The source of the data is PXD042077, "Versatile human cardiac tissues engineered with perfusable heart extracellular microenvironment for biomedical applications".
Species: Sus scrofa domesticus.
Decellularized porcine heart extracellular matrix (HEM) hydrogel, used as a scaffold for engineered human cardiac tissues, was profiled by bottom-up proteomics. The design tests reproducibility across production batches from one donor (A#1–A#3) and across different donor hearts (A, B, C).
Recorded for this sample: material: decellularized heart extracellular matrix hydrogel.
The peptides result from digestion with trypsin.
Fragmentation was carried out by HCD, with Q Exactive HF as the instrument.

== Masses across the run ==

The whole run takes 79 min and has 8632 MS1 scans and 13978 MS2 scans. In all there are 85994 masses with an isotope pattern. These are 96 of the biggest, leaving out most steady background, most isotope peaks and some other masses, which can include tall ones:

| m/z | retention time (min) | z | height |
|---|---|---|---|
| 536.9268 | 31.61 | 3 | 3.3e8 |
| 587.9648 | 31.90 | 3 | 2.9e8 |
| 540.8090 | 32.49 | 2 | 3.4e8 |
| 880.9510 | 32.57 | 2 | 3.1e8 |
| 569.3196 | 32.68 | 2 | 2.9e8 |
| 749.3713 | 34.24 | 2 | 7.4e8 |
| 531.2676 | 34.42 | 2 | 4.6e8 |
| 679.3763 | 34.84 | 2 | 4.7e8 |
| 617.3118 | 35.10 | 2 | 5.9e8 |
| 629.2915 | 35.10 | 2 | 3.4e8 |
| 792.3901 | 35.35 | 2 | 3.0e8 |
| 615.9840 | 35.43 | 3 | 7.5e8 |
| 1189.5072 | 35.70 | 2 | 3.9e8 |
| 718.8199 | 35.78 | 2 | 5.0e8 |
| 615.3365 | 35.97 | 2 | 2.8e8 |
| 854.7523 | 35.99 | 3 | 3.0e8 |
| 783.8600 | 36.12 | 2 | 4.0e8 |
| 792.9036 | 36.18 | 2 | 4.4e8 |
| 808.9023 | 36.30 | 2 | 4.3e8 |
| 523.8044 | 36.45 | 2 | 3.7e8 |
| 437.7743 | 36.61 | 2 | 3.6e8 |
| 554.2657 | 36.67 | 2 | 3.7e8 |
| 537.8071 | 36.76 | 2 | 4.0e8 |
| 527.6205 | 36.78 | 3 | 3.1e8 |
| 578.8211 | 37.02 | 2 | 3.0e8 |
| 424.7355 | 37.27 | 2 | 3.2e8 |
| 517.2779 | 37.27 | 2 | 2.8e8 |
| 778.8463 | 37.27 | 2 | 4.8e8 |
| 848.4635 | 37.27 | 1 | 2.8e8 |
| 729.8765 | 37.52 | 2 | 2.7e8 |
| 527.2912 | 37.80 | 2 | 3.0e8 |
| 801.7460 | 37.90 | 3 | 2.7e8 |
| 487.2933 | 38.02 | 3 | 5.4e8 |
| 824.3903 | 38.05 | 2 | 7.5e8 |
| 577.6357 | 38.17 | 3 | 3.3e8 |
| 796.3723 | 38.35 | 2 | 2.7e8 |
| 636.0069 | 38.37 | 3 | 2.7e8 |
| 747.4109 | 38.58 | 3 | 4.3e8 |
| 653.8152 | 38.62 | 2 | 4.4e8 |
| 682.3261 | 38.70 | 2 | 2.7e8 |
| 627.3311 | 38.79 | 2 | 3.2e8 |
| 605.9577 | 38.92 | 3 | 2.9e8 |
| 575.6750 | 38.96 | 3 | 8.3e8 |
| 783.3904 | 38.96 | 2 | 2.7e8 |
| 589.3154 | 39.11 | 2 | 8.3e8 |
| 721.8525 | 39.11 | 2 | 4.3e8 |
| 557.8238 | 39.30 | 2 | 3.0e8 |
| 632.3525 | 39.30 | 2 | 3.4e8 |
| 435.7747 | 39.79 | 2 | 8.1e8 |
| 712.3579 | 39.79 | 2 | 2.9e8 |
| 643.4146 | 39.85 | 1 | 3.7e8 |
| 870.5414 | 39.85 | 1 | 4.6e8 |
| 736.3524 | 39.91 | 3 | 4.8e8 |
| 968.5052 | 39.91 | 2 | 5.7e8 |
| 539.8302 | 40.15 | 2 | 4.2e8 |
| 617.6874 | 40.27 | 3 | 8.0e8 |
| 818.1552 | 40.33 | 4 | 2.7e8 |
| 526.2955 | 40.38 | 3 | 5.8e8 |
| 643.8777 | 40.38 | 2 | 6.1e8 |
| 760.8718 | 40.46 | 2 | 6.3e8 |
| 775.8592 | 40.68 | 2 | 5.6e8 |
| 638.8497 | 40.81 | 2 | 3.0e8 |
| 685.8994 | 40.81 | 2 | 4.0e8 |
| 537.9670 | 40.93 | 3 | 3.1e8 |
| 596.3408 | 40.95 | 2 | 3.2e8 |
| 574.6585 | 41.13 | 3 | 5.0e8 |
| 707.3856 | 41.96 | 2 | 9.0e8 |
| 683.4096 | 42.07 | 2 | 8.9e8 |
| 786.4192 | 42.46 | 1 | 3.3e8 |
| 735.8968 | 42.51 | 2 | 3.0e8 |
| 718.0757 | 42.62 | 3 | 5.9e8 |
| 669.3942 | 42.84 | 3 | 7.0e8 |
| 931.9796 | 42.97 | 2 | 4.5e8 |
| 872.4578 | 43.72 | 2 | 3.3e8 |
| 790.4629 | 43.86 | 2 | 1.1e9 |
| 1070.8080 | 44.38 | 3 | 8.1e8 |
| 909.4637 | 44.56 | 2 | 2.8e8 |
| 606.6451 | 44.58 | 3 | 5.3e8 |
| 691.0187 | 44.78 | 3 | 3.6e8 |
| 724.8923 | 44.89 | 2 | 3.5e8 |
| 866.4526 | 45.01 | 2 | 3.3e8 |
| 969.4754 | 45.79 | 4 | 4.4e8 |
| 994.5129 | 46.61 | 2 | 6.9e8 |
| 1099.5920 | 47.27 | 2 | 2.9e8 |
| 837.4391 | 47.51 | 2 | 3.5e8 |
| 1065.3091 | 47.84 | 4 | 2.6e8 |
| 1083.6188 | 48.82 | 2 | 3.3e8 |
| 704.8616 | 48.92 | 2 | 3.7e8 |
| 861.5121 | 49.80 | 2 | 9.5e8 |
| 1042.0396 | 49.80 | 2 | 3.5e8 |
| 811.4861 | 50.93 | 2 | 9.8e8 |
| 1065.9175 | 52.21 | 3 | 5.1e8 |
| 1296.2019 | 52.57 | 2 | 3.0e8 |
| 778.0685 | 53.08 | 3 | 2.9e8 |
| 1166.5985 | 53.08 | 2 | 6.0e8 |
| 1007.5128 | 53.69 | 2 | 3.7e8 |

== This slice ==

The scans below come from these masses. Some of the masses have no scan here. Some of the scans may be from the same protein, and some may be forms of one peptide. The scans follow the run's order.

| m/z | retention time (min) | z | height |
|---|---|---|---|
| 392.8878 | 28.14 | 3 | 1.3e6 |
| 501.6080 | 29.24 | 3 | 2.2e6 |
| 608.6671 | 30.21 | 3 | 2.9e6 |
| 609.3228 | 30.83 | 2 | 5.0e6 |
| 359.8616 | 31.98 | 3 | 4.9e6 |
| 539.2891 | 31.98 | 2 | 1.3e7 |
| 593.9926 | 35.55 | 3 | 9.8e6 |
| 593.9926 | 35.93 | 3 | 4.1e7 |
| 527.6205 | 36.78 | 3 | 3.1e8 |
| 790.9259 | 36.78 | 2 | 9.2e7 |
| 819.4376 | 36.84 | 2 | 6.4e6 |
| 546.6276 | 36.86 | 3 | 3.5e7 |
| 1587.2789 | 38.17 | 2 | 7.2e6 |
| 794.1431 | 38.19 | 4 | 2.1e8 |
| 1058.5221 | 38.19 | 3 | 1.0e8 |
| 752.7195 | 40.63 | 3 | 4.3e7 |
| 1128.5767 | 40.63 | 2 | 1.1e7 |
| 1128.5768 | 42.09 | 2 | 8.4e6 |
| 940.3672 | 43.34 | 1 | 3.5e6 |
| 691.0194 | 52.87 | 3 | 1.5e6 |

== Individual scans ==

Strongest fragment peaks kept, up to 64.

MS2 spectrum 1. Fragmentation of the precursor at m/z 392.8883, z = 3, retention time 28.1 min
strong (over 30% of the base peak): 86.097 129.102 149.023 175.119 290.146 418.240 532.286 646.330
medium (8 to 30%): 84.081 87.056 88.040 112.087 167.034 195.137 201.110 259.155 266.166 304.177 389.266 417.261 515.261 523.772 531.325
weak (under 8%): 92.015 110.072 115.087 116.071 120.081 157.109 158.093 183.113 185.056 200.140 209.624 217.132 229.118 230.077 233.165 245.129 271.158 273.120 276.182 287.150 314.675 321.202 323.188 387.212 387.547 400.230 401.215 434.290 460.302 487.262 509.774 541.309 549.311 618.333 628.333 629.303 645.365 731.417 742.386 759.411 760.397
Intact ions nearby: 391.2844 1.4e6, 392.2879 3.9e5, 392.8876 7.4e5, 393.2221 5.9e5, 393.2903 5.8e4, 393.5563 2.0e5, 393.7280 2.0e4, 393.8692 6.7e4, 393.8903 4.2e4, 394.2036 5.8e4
Peak identities: 175.12 y1, 290.15 y2, 418.24 y3, 209.62 y3++, 531.33 y4, 266.17 y4++, 645.37 y5, 323.19 y5++, 760.40 y6, 304.18 b2, 417.26 b3, 532.29 b4, 646.33 b5, 759.41 b6, 157.11 y1-H2O, 158.09 y1-NH3, 273.12 y2-NH3, 401.22 y3-NH3, 201.11 y3-NH3++, 314.68 y5-NH3++, 287.15 b2-NH3, 400.23 b3-NH3, 515.26 b4-NH3, 629.30 b5-NH3, 742.39 b6-NH3, 276.18 a2, 389.27 a3, 618.33 a5, 731.42 a6, 387.21 precursor-NH3+++, 229.12 ID internal, 230.08 DN internal, 84.08 immonium K-NH3, 86.10 immonium L/I, 87.06 immonium N, 88.04 immonium D, 112.09 immonium R-NH3, 120.08 immonium F, 387.55 precursor-NH3+++ iso1
Leading candidate: RFIDNLKDR
Reliability: confident, 99%
Source protein: Collagen alpha-1(VI) chain (A0A480QX91)

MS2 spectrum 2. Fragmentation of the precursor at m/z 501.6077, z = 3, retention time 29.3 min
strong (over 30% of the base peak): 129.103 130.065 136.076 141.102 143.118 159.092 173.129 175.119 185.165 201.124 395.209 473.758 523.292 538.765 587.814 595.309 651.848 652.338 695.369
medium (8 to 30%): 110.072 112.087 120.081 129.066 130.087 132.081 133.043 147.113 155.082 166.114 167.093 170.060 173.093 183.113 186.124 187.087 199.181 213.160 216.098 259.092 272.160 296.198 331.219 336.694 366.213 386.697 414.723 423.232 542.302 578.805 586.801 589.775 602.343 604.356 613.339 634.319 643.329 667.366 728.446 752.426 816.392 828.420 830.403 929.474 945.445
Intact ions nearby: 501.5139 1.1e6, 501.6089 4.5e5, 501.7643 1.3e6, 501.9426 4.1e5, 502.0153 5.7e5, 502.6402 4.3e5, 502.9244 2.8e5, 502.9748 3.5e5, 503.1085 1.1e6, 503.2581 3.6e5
Peak identities: 175.12 y1, 331.22 y2, 166.11 y2++, 395.21 y5++, 538.77 y8++, 595.31 y9++, 651.85 y10++, 695.37 y11++, 201.12 b2, 586.80 b10++, 386.70 y5-NH3++, 643.33 y10-NH3++, 183.11 b2-H2O, 296.20 b3-H2O, 173.13 a2, 110.07 immonium H, 112.09 immonium R-NH3, 136.08 immonium Y
Leading candidate: LSIIATDH[+57.0215]TYRR
Reliability: leaning, 70%
Alternative assignments: another sequence or form - doubtful, 30%
Source protein: Collagen alpha-1(VI) chain (A0A480QX91), if the peptide is right

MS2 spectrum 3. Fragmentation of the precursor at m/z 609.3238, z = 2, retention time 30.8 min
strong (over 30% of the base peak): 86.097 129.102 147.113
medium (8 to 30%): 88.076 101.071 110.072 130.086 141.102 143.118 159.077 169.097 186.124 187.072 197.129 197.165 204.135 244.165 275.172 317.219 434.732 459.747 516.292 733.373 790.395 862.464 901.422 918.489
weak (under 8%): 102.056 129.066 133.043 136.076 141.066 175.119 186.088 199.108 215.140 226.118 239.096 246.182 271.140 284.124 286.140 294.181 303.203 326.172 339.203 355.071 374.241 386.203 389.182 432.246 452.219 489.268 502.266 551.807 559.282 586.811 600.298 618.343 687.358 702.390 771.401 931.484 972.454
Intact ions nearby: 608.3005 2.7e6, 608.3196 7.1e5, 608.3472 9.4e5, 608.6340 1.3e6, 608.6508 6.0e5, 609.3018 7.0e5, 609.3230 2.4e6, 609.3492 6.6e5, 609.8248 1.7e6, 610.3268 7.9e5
Peak identities: 147.11 y1, 246.18 y2, 317.22 y3, 432.25 y4, 618.34 y6, 733.37 y7, 918.49 y8, 459.75 y8++, 516.29 y9++, 551.81 y10++, 187.07 b2, 600.30 b5, 901.42 b8, 972.45 b9, 129.10 y1-H2O, 130.09 y1-NH3, 159.08 a2, 286.14 VDA internal, 86.10 immonium L/I
Leading candidate: DALK[+57.0215]DSVDAVK
Reliability: leaning, 70%
Alternative assignments: DALKD[+57.0215]SVDAVK - doubtful, 5%; another sequence or form - doubtful, 25%
Source protein: Collagen alpha-1(VI) chain (A0A480QX91), if the peptide is right

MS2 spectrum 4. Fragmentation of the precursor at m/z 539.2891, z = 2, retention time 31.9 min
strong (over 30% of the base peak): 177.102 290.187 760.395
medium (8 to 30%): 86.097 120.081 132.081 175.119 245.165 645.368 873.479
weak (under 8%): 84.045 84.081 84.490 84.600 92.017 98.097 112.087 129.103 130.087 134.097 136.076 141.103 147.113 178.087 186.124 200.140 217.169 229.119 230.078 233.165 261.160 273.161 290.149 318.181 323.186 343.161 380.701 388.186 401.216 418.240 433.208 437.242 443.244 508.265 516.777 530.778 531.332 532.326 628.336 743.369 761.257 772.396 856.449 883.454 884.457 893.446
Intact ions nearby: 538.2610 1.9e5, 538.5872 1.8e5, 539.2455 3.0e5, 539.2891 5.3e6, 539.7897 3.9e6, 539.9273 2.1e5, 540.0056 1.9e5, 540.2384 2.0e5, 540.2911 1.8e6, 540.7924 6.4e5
Compared with scan 1, this peptide measures about 99.08 Da lighter. Shared peaks include scan 1's y1, y2, y3, y5, y5++ and y6. Shifted by that mass: that scan's b3 to 318.18 (b2 here), b4 to 433.21 (b3 here).
Peak identities: 175.12 y1, 290.15 y2, 418.24 y3, 645.37 y5, 323.19 y5++, 760.40 y6, 380.70 y6++, 873.48 y7, 437.24 y7++, 318.18 b2, 433.21 b3, 401.22 y3-NH3, 628.34 y5-NH3, 743.37 y6-NH3, 856.45 y7-NH3, 177.10 a1, 290.19 a2, 530.78 precursor-NH3++, 229.12 ID internal, 230.08 DN internal, 343.16 IDN internal, 84.08 immonium K-NH3, 86.10 immonium L/I, 112.09 immonium R-NH3, 120.08 immonium F
Leading candidate: [+57.0215]-FIDNLKDR
Reliability: fairly confident, 85%
Alternative assignments: another sequence or form - doubtful, 15%
Source protein: Collagen alpha-1(VI) chain (A0A480QX91)

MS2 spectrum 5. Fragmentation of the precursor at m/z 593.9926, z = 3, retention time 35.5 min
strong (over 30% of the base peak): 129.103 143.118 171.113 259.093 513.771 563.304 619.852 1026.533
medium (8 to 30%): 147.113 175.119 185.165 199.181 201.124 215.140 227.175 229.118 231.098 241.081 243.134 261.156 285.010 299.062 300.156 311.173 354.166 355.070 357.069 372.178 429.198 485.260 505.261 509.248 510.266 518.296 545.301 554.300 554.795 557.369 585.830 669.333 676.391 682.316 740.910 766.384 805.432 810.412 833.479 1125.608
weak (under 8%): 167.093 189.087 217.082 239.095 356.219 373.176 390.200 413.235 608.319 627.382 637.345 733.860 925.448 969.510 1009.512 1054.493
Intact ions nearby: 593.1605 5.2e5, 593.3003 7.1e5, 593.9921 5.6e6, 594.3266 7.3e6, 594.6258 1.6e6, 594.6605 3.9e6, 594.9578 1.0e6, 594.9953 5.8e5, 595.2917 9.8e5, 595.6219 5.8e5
Peak identities: 147.11 y1, 261.16 y2, 390.20 y3, 518.30 y4, 413.24 y6++, 969.51 y8, 485.26 y8++, 1026.53 y9, 513.77 y9++, 1125.61 y10, 563.30 y10++, 619.85 y11++, 676.39 y12++, 740.91 y13++, 805.43 y14++, 171.11 b2, 300.16 b3, 429.20 b4, 129.10 y1-H2O, 373.18 y3-NH3, 1009.51 y9-NH3, 505.26 y9-NH3++, 554.30 y10-H2O++, 554.80 y10-NH3++, 143.12 a2, 199.18 LL-CO internal, 215.14 LE-CO internal, 227.18 LL internal, 231.10 EE-CO internal, 241.08 EE-H2O internal, 243.13 LE internal, 259.09 EE internal, 354.17 LEE-H2O internal, 356.22 ELL internal, 372.18 LEE internal
Leading candidate: GLEELLVGGSH[+57.0215]LKENK
Reliability: leaning, 70%
Alternative assignments: another sequence or form - doubtful, 30%
Source protein: Collagen alpha-1(VI) chain (A0A480QX91), if the peptide is right

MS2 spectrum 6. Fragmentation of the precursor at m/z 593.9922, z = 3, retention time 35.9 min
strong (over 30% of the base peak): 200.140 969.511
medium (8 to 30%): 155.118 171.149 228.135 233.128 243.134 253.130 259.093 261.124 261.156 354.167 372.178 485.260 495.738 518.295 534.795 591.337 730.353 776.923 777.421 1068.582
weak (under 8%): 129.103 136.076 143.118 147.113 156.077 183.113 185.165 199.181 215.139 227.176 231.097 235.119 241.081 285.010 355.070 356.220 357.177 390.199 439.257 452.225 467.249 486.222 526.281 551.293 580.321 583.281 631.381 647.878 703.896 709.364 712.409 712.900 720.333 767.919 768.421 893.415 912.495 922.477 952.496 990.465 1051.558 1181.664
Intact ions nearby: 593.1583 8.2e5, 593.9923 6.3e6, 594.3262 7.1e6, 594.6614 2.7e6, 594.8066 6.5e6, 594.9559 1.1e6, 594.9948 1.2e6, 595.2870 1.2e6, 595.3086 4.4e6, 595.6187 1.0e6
Peak identities: 147.11 y1, 261.16 y2, 390.20 y3, 518.30 y4, 631.38 y5, 912.50 y8, 969.51 y9, 485.26 y9++, 1068.58 y10, 534.80 y10++, 1181.66 y11, 591.34 y11++, 647.88 y12++, 776.92 y14++, 228.14 b2, 357.18 b3, 486.22 b4, 129.10 y1-H2O, 952.50 y9-NH3, 1051.56 y10-NH3, 526.28 y10-NH3++, 767.92 y14-H2O++, 200.14 a2, 199.18 LL-CO internal, 215.14 LE-CO internal, 227.18 LL internal, 231.10 EE-CO internal, 241.08 EE-H2O internal, 243.13 LE internal, 259.09 EE internal, 354.17 LEE-H2O internal, 356.22 ELL internal, 372.18 LEE internal, 777.42 y14++ iso1
Leading candidate: [+57.0215]-GLEELLVGGSHLKENK
Reliability: leaning, 70%
Alternative assignments: another sequence or form - doubtful, 30%
Source protein: Collagen alpha-1(VI) chain (A0A480QX91), if the peptide is right

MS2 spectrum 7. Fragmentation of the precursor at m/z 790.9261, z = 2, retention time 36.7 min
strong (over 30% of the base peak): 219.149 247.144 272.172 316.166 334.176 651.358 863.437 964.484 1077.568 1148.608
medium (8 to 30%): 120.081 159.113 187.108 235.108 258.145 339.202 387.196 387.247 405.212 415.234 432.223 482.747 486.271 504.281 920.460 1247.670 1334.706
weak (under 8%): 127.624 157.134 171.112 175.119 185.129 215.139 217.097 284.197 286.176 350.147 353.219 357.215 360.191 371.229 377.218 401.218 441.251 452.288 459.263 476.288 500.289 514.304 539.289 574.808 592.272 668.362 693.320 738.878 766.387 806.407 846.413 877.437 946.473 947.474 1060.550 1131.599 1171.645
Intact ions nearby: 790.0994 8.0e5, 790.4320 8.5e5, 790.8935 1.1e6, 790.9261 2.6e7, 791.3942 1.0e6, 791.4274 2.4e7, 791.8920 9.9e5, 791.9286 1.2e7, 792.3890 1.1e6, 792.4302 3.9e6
Peak identities: 175.12 y1, 272.17 y2, 401.22 y3, 514.30 y4, 651.36 y5, 766.39 y6, 863.44 y7, 432.22 y7++, 964.48 y8, 482.75 y8++, 1077.57 y9, 539.29 y9++, 1148.61 y10, 574.81 y10++, 1247.67 y11, 1334.71 y12, 247.14 b2, 334.18 b3, 504.28 b5, 846.41 y7-NH3, 946.47 y8-H2O, 1060.55 y9-NH3, 316.17 b3-H2O, 415.23 b4-H2O, 486.27 b5-H2O, 219.15 a2, 476.29 a5, 157.13 AI-CO internal, 159.11 SV-CO internal, 171.11 VA internal, 185.13 AI internal, 187.11 SV internal, 215.14 IT internal, 217.10 FS-H2O internal, 235.11 FS internal, 258.15 SVA internal, 284.20 VAI internal, 286.18 AIT internal, 350.15 PDH internal, 371.23 SVAI internal, 405.21 FSVA internal, 592.27 PDHLE internal, 120.08 immonium F, 947.47 y8-H2O iso1
Leading candidate: VFSVAITPDHLEPR
Reliability: confident, 99%
Source protein: Collagen alpha-1(VI) chain (A0A480QX91)

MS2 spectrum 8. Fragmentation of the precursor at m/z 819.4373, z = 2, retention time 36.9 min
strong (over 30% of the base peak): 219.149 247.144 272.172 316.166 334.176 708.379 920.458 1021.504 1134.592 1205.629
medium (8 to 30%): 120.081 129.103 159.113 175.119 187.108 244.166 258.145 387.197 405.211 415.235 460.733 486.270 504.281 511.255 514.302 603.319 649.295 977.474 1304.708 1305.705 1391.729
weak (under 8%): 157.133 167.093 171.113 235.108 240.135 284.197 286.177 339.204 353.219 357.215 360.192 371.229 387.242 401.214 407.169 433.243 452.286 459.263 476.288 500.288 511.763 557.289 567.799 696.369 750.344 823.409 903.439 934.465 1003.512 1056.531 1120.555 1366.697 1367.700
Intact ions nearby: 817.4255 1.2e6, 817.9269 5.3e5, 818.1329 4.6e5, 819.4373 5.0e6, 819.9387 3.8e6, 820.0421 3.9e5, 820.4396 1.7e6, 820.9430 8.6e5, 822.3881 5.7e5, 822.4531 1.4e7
Compared with scan 7, this peptide measures about 57.02 Da heavier. Recurring here: that scan's b2, b3, b5, y1, y2, y3 and y4. Moved by the same mass, divided by the ion's charge: scan 7's y5 to 708.38, y6 to 823.41, y7 to 920.46, y7++ to 460.73, y8 to 1021.50.
Peak identities: 175.12 y1, 272.17 y2, 401.21 y3, 514.30 y4, 708.38 y5, 823.41 y6, 920.46 y7, 460.73 y7++, 1021.50 y8, 511.26 y8++, 1134.59 y9, 567.80 y9++, 1205.63 y10, 603.32 y10++, 1391.73 y12, 696.37 y12++, 247.14 b2, 334.18 b3, 433.24 b4, 504.28 b5, 1366.70 b12, 903.44 y7-NH3, 316.17 b3-H2O, 415.24 b4-H2O, 486.27 b5-H2O, 219.15 a2, 476.29 a5, 159.11 SV-CO internal, 171.11 VA internal, 187.11 SV internal, 235.11 FS internal, 240.14 SVA-H2O internal, 258.15 SVA internal, 284.20 VAI internal, 286.18 AIT internal, 371.23 SVAI internal, 405.21 FSVA internal, 407.17 PDH[+57.0215] internal, 649.30 PDH[+57.0215]LE internal, 120.08 immonium F, 1367.70 b12 iso1
Leading candidate: VFSVAITPDH[+57.0215]LEPR
Reliability: fairly confident, 90%
Source protein: Collagen alpha-1(VI) chain (A0A480QX91)

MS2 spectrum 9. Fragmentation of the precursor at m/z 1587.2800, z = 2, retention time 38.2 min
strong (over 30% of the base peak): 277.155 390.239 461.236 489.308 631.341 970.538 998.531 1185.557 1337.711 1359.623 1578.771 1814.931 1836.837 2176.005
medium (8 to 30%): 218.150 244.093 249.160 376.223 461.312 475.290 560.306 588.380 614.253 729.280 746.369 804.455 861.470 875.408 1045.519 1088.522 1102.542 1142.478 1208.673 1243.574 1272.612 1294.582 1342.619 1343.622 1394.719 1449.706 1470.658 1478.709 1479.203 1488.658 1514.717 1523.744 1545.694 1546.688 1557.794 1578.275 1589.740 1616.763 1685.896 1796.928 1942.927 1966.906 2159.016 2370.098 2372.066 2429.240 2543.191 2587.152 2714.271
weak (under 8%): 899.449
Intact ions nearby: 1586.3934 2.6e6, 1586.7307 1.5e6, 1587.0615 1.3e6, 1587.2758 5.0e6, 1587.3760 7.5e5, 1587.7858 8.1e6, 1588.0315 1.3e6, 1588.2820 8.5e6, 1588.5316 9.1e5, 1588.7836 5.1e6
Peak identities: 218.15 y2, 461.24 y4, 560.31 y5, 631.34 y6, 746.37 y7, 875.41 y8, 1045.52 y10, 1102.54 y11, 1359.62 y13, 1488.66 y14, 1616.76 y15, 1836.84 y17, 2176.01 y20, 1088.52 y20++, 2370.10 y22, 1185.56 y22++, 277.16 b2, 390.24 b3, 489.31 b4, 588.38 b5, 804.46 b7, 861.47 b8, 998.53 b9, 1208.67 b11, 1337.71 b12, 1394.72 b13, 1557.79 b14, 1685.90 b15, 1814.93 b16, 2543.19 b23, 1478.71 b27++, 1470.66 y14-H2O, 2159.02 y20-NH3, 1796.93 b16-H2O, 899.45 b16-NH3++, 249.16 a2, 461.31 a4, 970.54 a9, 1578.28 precursor-H2O++, 1578.77 precursor-NH3++, 244.09 NE internal, 1479.20 b27++ iso1
Leading candidate: YLIVVTDGHPLEGYKEPC[+57.0215]GGLEDAVNEAK
Reliability: confident, 99%
Source protein: Collagen alpha-1(VI) chain (A0A480QX91)

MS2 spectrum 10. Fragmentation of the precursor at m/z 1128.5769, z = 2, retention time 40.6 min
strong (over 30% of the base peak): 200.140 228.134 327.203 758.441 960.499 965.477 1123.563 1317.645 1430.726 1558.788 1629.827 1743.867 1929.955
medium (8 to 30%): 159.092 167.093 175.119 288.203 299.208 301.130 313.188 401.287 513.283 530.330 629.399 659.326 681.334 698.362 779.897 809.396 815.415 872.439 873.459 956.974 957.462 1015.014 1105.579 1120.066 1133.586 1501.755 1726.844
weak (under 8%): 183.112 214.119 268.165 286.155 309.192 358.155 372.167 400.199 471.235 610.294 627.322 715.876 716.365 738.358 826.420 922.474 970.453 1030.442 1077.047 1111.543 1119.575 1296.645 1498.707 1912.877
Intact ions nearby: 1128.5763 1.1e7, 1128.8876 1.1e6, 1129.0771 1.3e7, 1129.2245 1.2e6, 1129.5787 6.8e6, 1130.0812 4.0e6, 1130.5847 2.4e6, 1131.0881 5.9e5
Peak identities: 175.12 y1, 288.20 y2, 401.29 y3, 530.33 y4, 629.40 y5, 758.44 y6, 960.50 y8, 1123.56 y9, 1317.65 y10, 659.33 y10++, 1430.73 y11, 1501.76 y12, 1558.79 y13, 779.90 y13++, 1629.83 y14, 815.42 y14++, 1743.87 y15, 872.44 y15++, 1929.96 y16, 965.48 y16++, 1015.01 y17++, 228.13 b2, 327.20 b3, 513.28 b4, 627.32 b5, 698.36 b6, 826.42 b8, 1133.59 b10, 1296.65 b11, 1498.71 b13, 309.19 b3-H2O, 610.29 b5-NH3, 681.33 b6-NH3, 738.36 b7-NH3, 809.40 b8-NH3, 922.47 b9-NH3, 200.14 a2, 299.21 a3, 1119.58 precursor-H2O++, 1120.07 precursor-NH3++, 286.16 VW internal, 301.13 WN internal, 313.19 AGAL internal, 372.17 WNA internal, 400.20 VWN internal, 471.24 LH[+57.0215]Y internal, 159.09 immonium W
Leading candidate: NLVWNAGALH[+57.0215]YSDEVEIIR
Reliability: fairly confident, 90%
Source protein: Collagen alpha-1(VI) chain (A0A480QX91)

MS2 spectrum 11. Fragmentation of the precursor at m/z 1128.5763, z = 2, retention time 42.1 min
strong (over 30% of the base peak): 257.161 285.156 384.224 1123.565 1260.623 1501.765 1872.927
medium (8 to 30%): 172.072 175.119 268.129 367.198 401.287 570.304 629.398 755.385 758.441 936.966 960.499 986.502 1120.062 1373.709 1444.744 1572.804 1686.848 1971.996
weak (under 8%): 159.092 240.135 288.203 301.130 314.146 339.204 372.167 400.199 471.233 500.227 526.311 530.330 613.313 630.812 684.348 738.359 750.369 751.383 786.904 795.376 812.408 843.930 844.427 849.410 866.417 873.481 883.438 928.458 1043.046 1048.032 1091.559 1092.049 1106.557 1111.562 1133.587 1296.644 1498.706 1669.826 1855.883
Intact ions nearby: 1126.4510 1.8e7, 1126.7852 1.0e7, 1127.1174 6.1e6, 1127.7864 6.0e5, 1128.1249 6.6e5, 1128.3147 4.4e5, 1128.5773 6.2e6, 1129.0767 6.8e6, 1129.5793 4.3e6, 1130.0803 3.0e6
Same precursor as scan 10. A modification may sit on another residue here, which would move the fragments between the two sites. Shared peaks include that scan's y1, y2, y3, y4, y5, y6, y8 and y9.
Peak identities: 175.12 y1, 288.20 y2, 401.29 y3, 530.33 y4, 629.40 y5, 758.44 y6, 960.50 y8, 1123.57 y9, 1260.62 y10, 630.81 y10++, 1373.71 y11, 1444.74 y12, 1501.77 y13, 751.38 y13++, 1572.80 y14, 786.90 y14++, 1686.85 y15, 843.93 y15++, 1872.93 y16, 936.97 y16++, 1972.00 y17, 986.50 y17++, 1043.05 y18++, 172.07 b1, 285.16 b2, 384.22 b3, 570.30 b4, 684.35 b5, 755.39 b6, 812.41 b7, 883.44 b8, 1133.59 b10, 1296.64 b11, 1498.71 b13, 1669.83 y15-NH3, 928.46 y16-NH3++, 268.13 b2-NH3, 367.20 b3-NH3, 738.36 b6-NH3, 795.38 b7-NH3, 866.42 b8-NH3, 257.16 a2, 1120.06 precursor-NH3++, 301.13 WN internal, 314.15 NAGA internal, 372.17 WNA internal, 400.20 VWN internal, 471.23 VWNA internal, 159.09 immonium W, 844.43 y15++ iso1
Leading candidate: [+57.0215]-NLVWNAGALHYSDEVEIIR
Reliability: leaning, 75%
Alternative assignments: another sequence or form - doubtful, 25%
Source protein: Collagen alpha-1(VI) chain (A0A480QX91), if the peptide is right

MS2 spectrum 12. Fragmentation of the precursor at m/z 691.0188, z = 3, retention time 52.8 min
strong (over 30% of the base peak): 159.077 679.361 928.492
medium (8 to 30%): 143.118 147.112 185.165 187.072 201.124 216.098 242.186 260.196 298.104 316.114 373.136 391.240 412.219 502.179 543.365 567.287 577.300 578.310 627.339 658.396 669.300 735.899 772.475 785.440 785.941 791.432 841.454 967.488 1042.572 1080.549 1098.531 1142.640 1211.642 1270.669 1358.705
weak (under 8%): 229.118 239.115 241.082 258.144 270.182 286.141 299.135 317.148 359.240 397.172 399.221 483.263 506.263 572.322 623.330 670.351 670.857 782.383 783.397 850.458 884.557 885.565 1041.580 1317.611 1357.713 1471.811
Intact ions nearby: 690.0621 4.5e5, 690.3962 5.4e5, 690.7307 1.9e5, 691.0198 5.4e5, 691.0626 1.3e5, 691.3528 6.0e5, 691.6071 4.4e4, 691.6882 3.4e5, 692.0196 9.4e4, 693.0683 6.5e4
Peak identities: 147.11 y1, 260.20 y2, 391.24 y3, 506.26 y4, 577.30 y5, 791.43 y7, 928.49 y8, 1041.58 y9, 1270.67 y11, 1357.71 y12, 679.36 y12++, 735.90 y13++, 785.44 y14++, 187.07 b2, 316.11 b3, 502.18 b4, 783.40 b14++, 242.19 y2-H2O, 627.34 y11-NH3++, 670.35 y12-H2O++, 670.86 y12-NH3++, 298.10 b3-H2O, 159.08 a2, 201.12 IS internal, 216.10 SQ internal, 239.12 HT internal, 258.14 E[+57.0215]V-CO internal, 286.14 E[+57.0215]V internal, 299.14 SQT-H2O internal, 317.15 SQT internal, 399.22 E[+57.0215]VI internal, 785.94 y14++ iso1, 1358.71 y12 iso1
Leading candidate: DAEE[+57.0215]VISQTIHTIADMIK
Reliability: tentative, 45%
Alternative assignments: [+57.0215]-DAEEVISQTIHTIADMIK - doubtful, 15%; DAE[+57.0215]EVISQTIHTIADMIK - doubtful, 15%; another sequence or form - doubtful, 25%
Source protein: Collagen alpha-1(VI) chain (A0A480QX91), if the peptide is right

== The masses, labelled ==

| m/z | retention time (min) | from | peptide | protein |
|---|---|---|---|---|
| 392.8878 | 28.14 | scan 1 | RFIDNLKDR | Collagen alpha-1(VI) chain (A0A480QX91) |
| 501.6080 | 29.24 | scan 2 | LSIIATDH[+57.0215]TYRR (uncertain) | Collagen alpha-1(VI) chain (A0A480QX91), if the peptide is right |
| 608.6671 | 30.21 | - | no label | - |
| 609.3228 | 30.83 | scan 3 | DALK[+57.0215]DSVDAVK (uncertain) | Collagen alpha-1(VI) chain (A0A480QX91), if the peptide is right |
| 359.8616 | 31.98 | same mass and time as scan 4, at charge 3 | [+57.0215]-FIDNLKDR | Collagen alpha-1(VI) chain (A0A480QX91) |
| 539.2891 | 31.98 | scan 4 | [+57.0215]-FIDNLKDR | Collagen alpha-1(VI) chain (A0A480QX91) |
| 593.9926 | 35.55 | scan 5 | GLEELLVGGSH[+57.0215]LKENK (uncertain) | Collagen alpha-1(VI) chain (A0A480QX91), if the peptide is right |
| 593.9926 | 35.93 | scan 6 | [+57.0215]-GLEELLVGGSHLKENK (uncertain) | Collagen alpha-1(VI) chain (A0A480QX91), if the peptide is right |
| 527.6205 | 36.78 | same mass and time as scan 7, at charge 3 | VFSVAITPDHLEPR | Collagen alpha-1(VI) chain (A0A480QX91) |
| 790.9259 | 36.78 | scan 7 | VFSVAITPDHLEPR | Collagen alpha-1(VI) chain (A0A480QX91) |
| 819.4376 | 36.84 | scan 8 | VFSVAITPDH[+57.0215]LEPR | Collagen alpha-1(VI) chain (A0A480QX91) |
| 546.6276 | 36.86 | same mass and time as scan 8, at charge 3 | VFSVAITPDH[+57.0215]LEPR | Collagen alpha-1(VI) chain (A0A480QX91) |
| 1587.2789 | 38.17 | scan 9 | YLIVVTDGHPLEGYKEPC[+57.0215]GGLEDAVNEAK | Collagen alpha-1(VI) chain (A0A480QX91) |
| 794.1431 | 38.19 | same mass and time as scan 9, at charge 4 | YLIVVTDGHPLEGYKEPC[+57.0215]GGLEDAVNEAK | Collagen alpha-1(VI) chain (A0A480QX91) |
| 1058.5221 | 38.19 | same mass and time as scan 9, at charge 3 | YLIVVTDGHPLEGYKEPC[+57.0215]GGLEDAVNEAK | Collagen alpha-1(VI) chain (A0A480QX91) |
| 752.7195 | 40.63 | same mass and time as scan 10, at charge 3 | NLVWNAGALH[+57.0215]YSDEVEIIR | Collagen alpha-1(VI) chain (A0A480QX91) |
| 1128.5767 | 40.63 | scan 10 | NLVWNAGALH[+57.0215]YSDEVEIIR | Collagen alpha-1(VI) chain (A0A480QX91) |
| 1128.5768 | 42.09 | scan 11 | [+57.0215]-NLVWNAGALHYSDEVEIIR (uncertain) | Collagen alpha-1(VI) chain (A0A480QX91), if the peptide is right |
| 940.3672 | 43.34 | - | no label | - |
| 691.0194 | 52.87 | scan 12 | DAEE[+57.0215]VISQTIHTIADMIK (only a guess) | Collagen alpha-1(VI) chain (A0A480QX91), if the peptide is right |

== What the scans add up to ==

- Scans 1, 4, 7, 8, 9 and 10: 5 peptides of Collagen alpha-1(VI) chain (A0A480QX91). These scans cover residues 68-76, 83-101, 152-180 and 186-199 of its 1149 residues. Scans 2, 3, 5, 6, 11 and 12 may belong here too.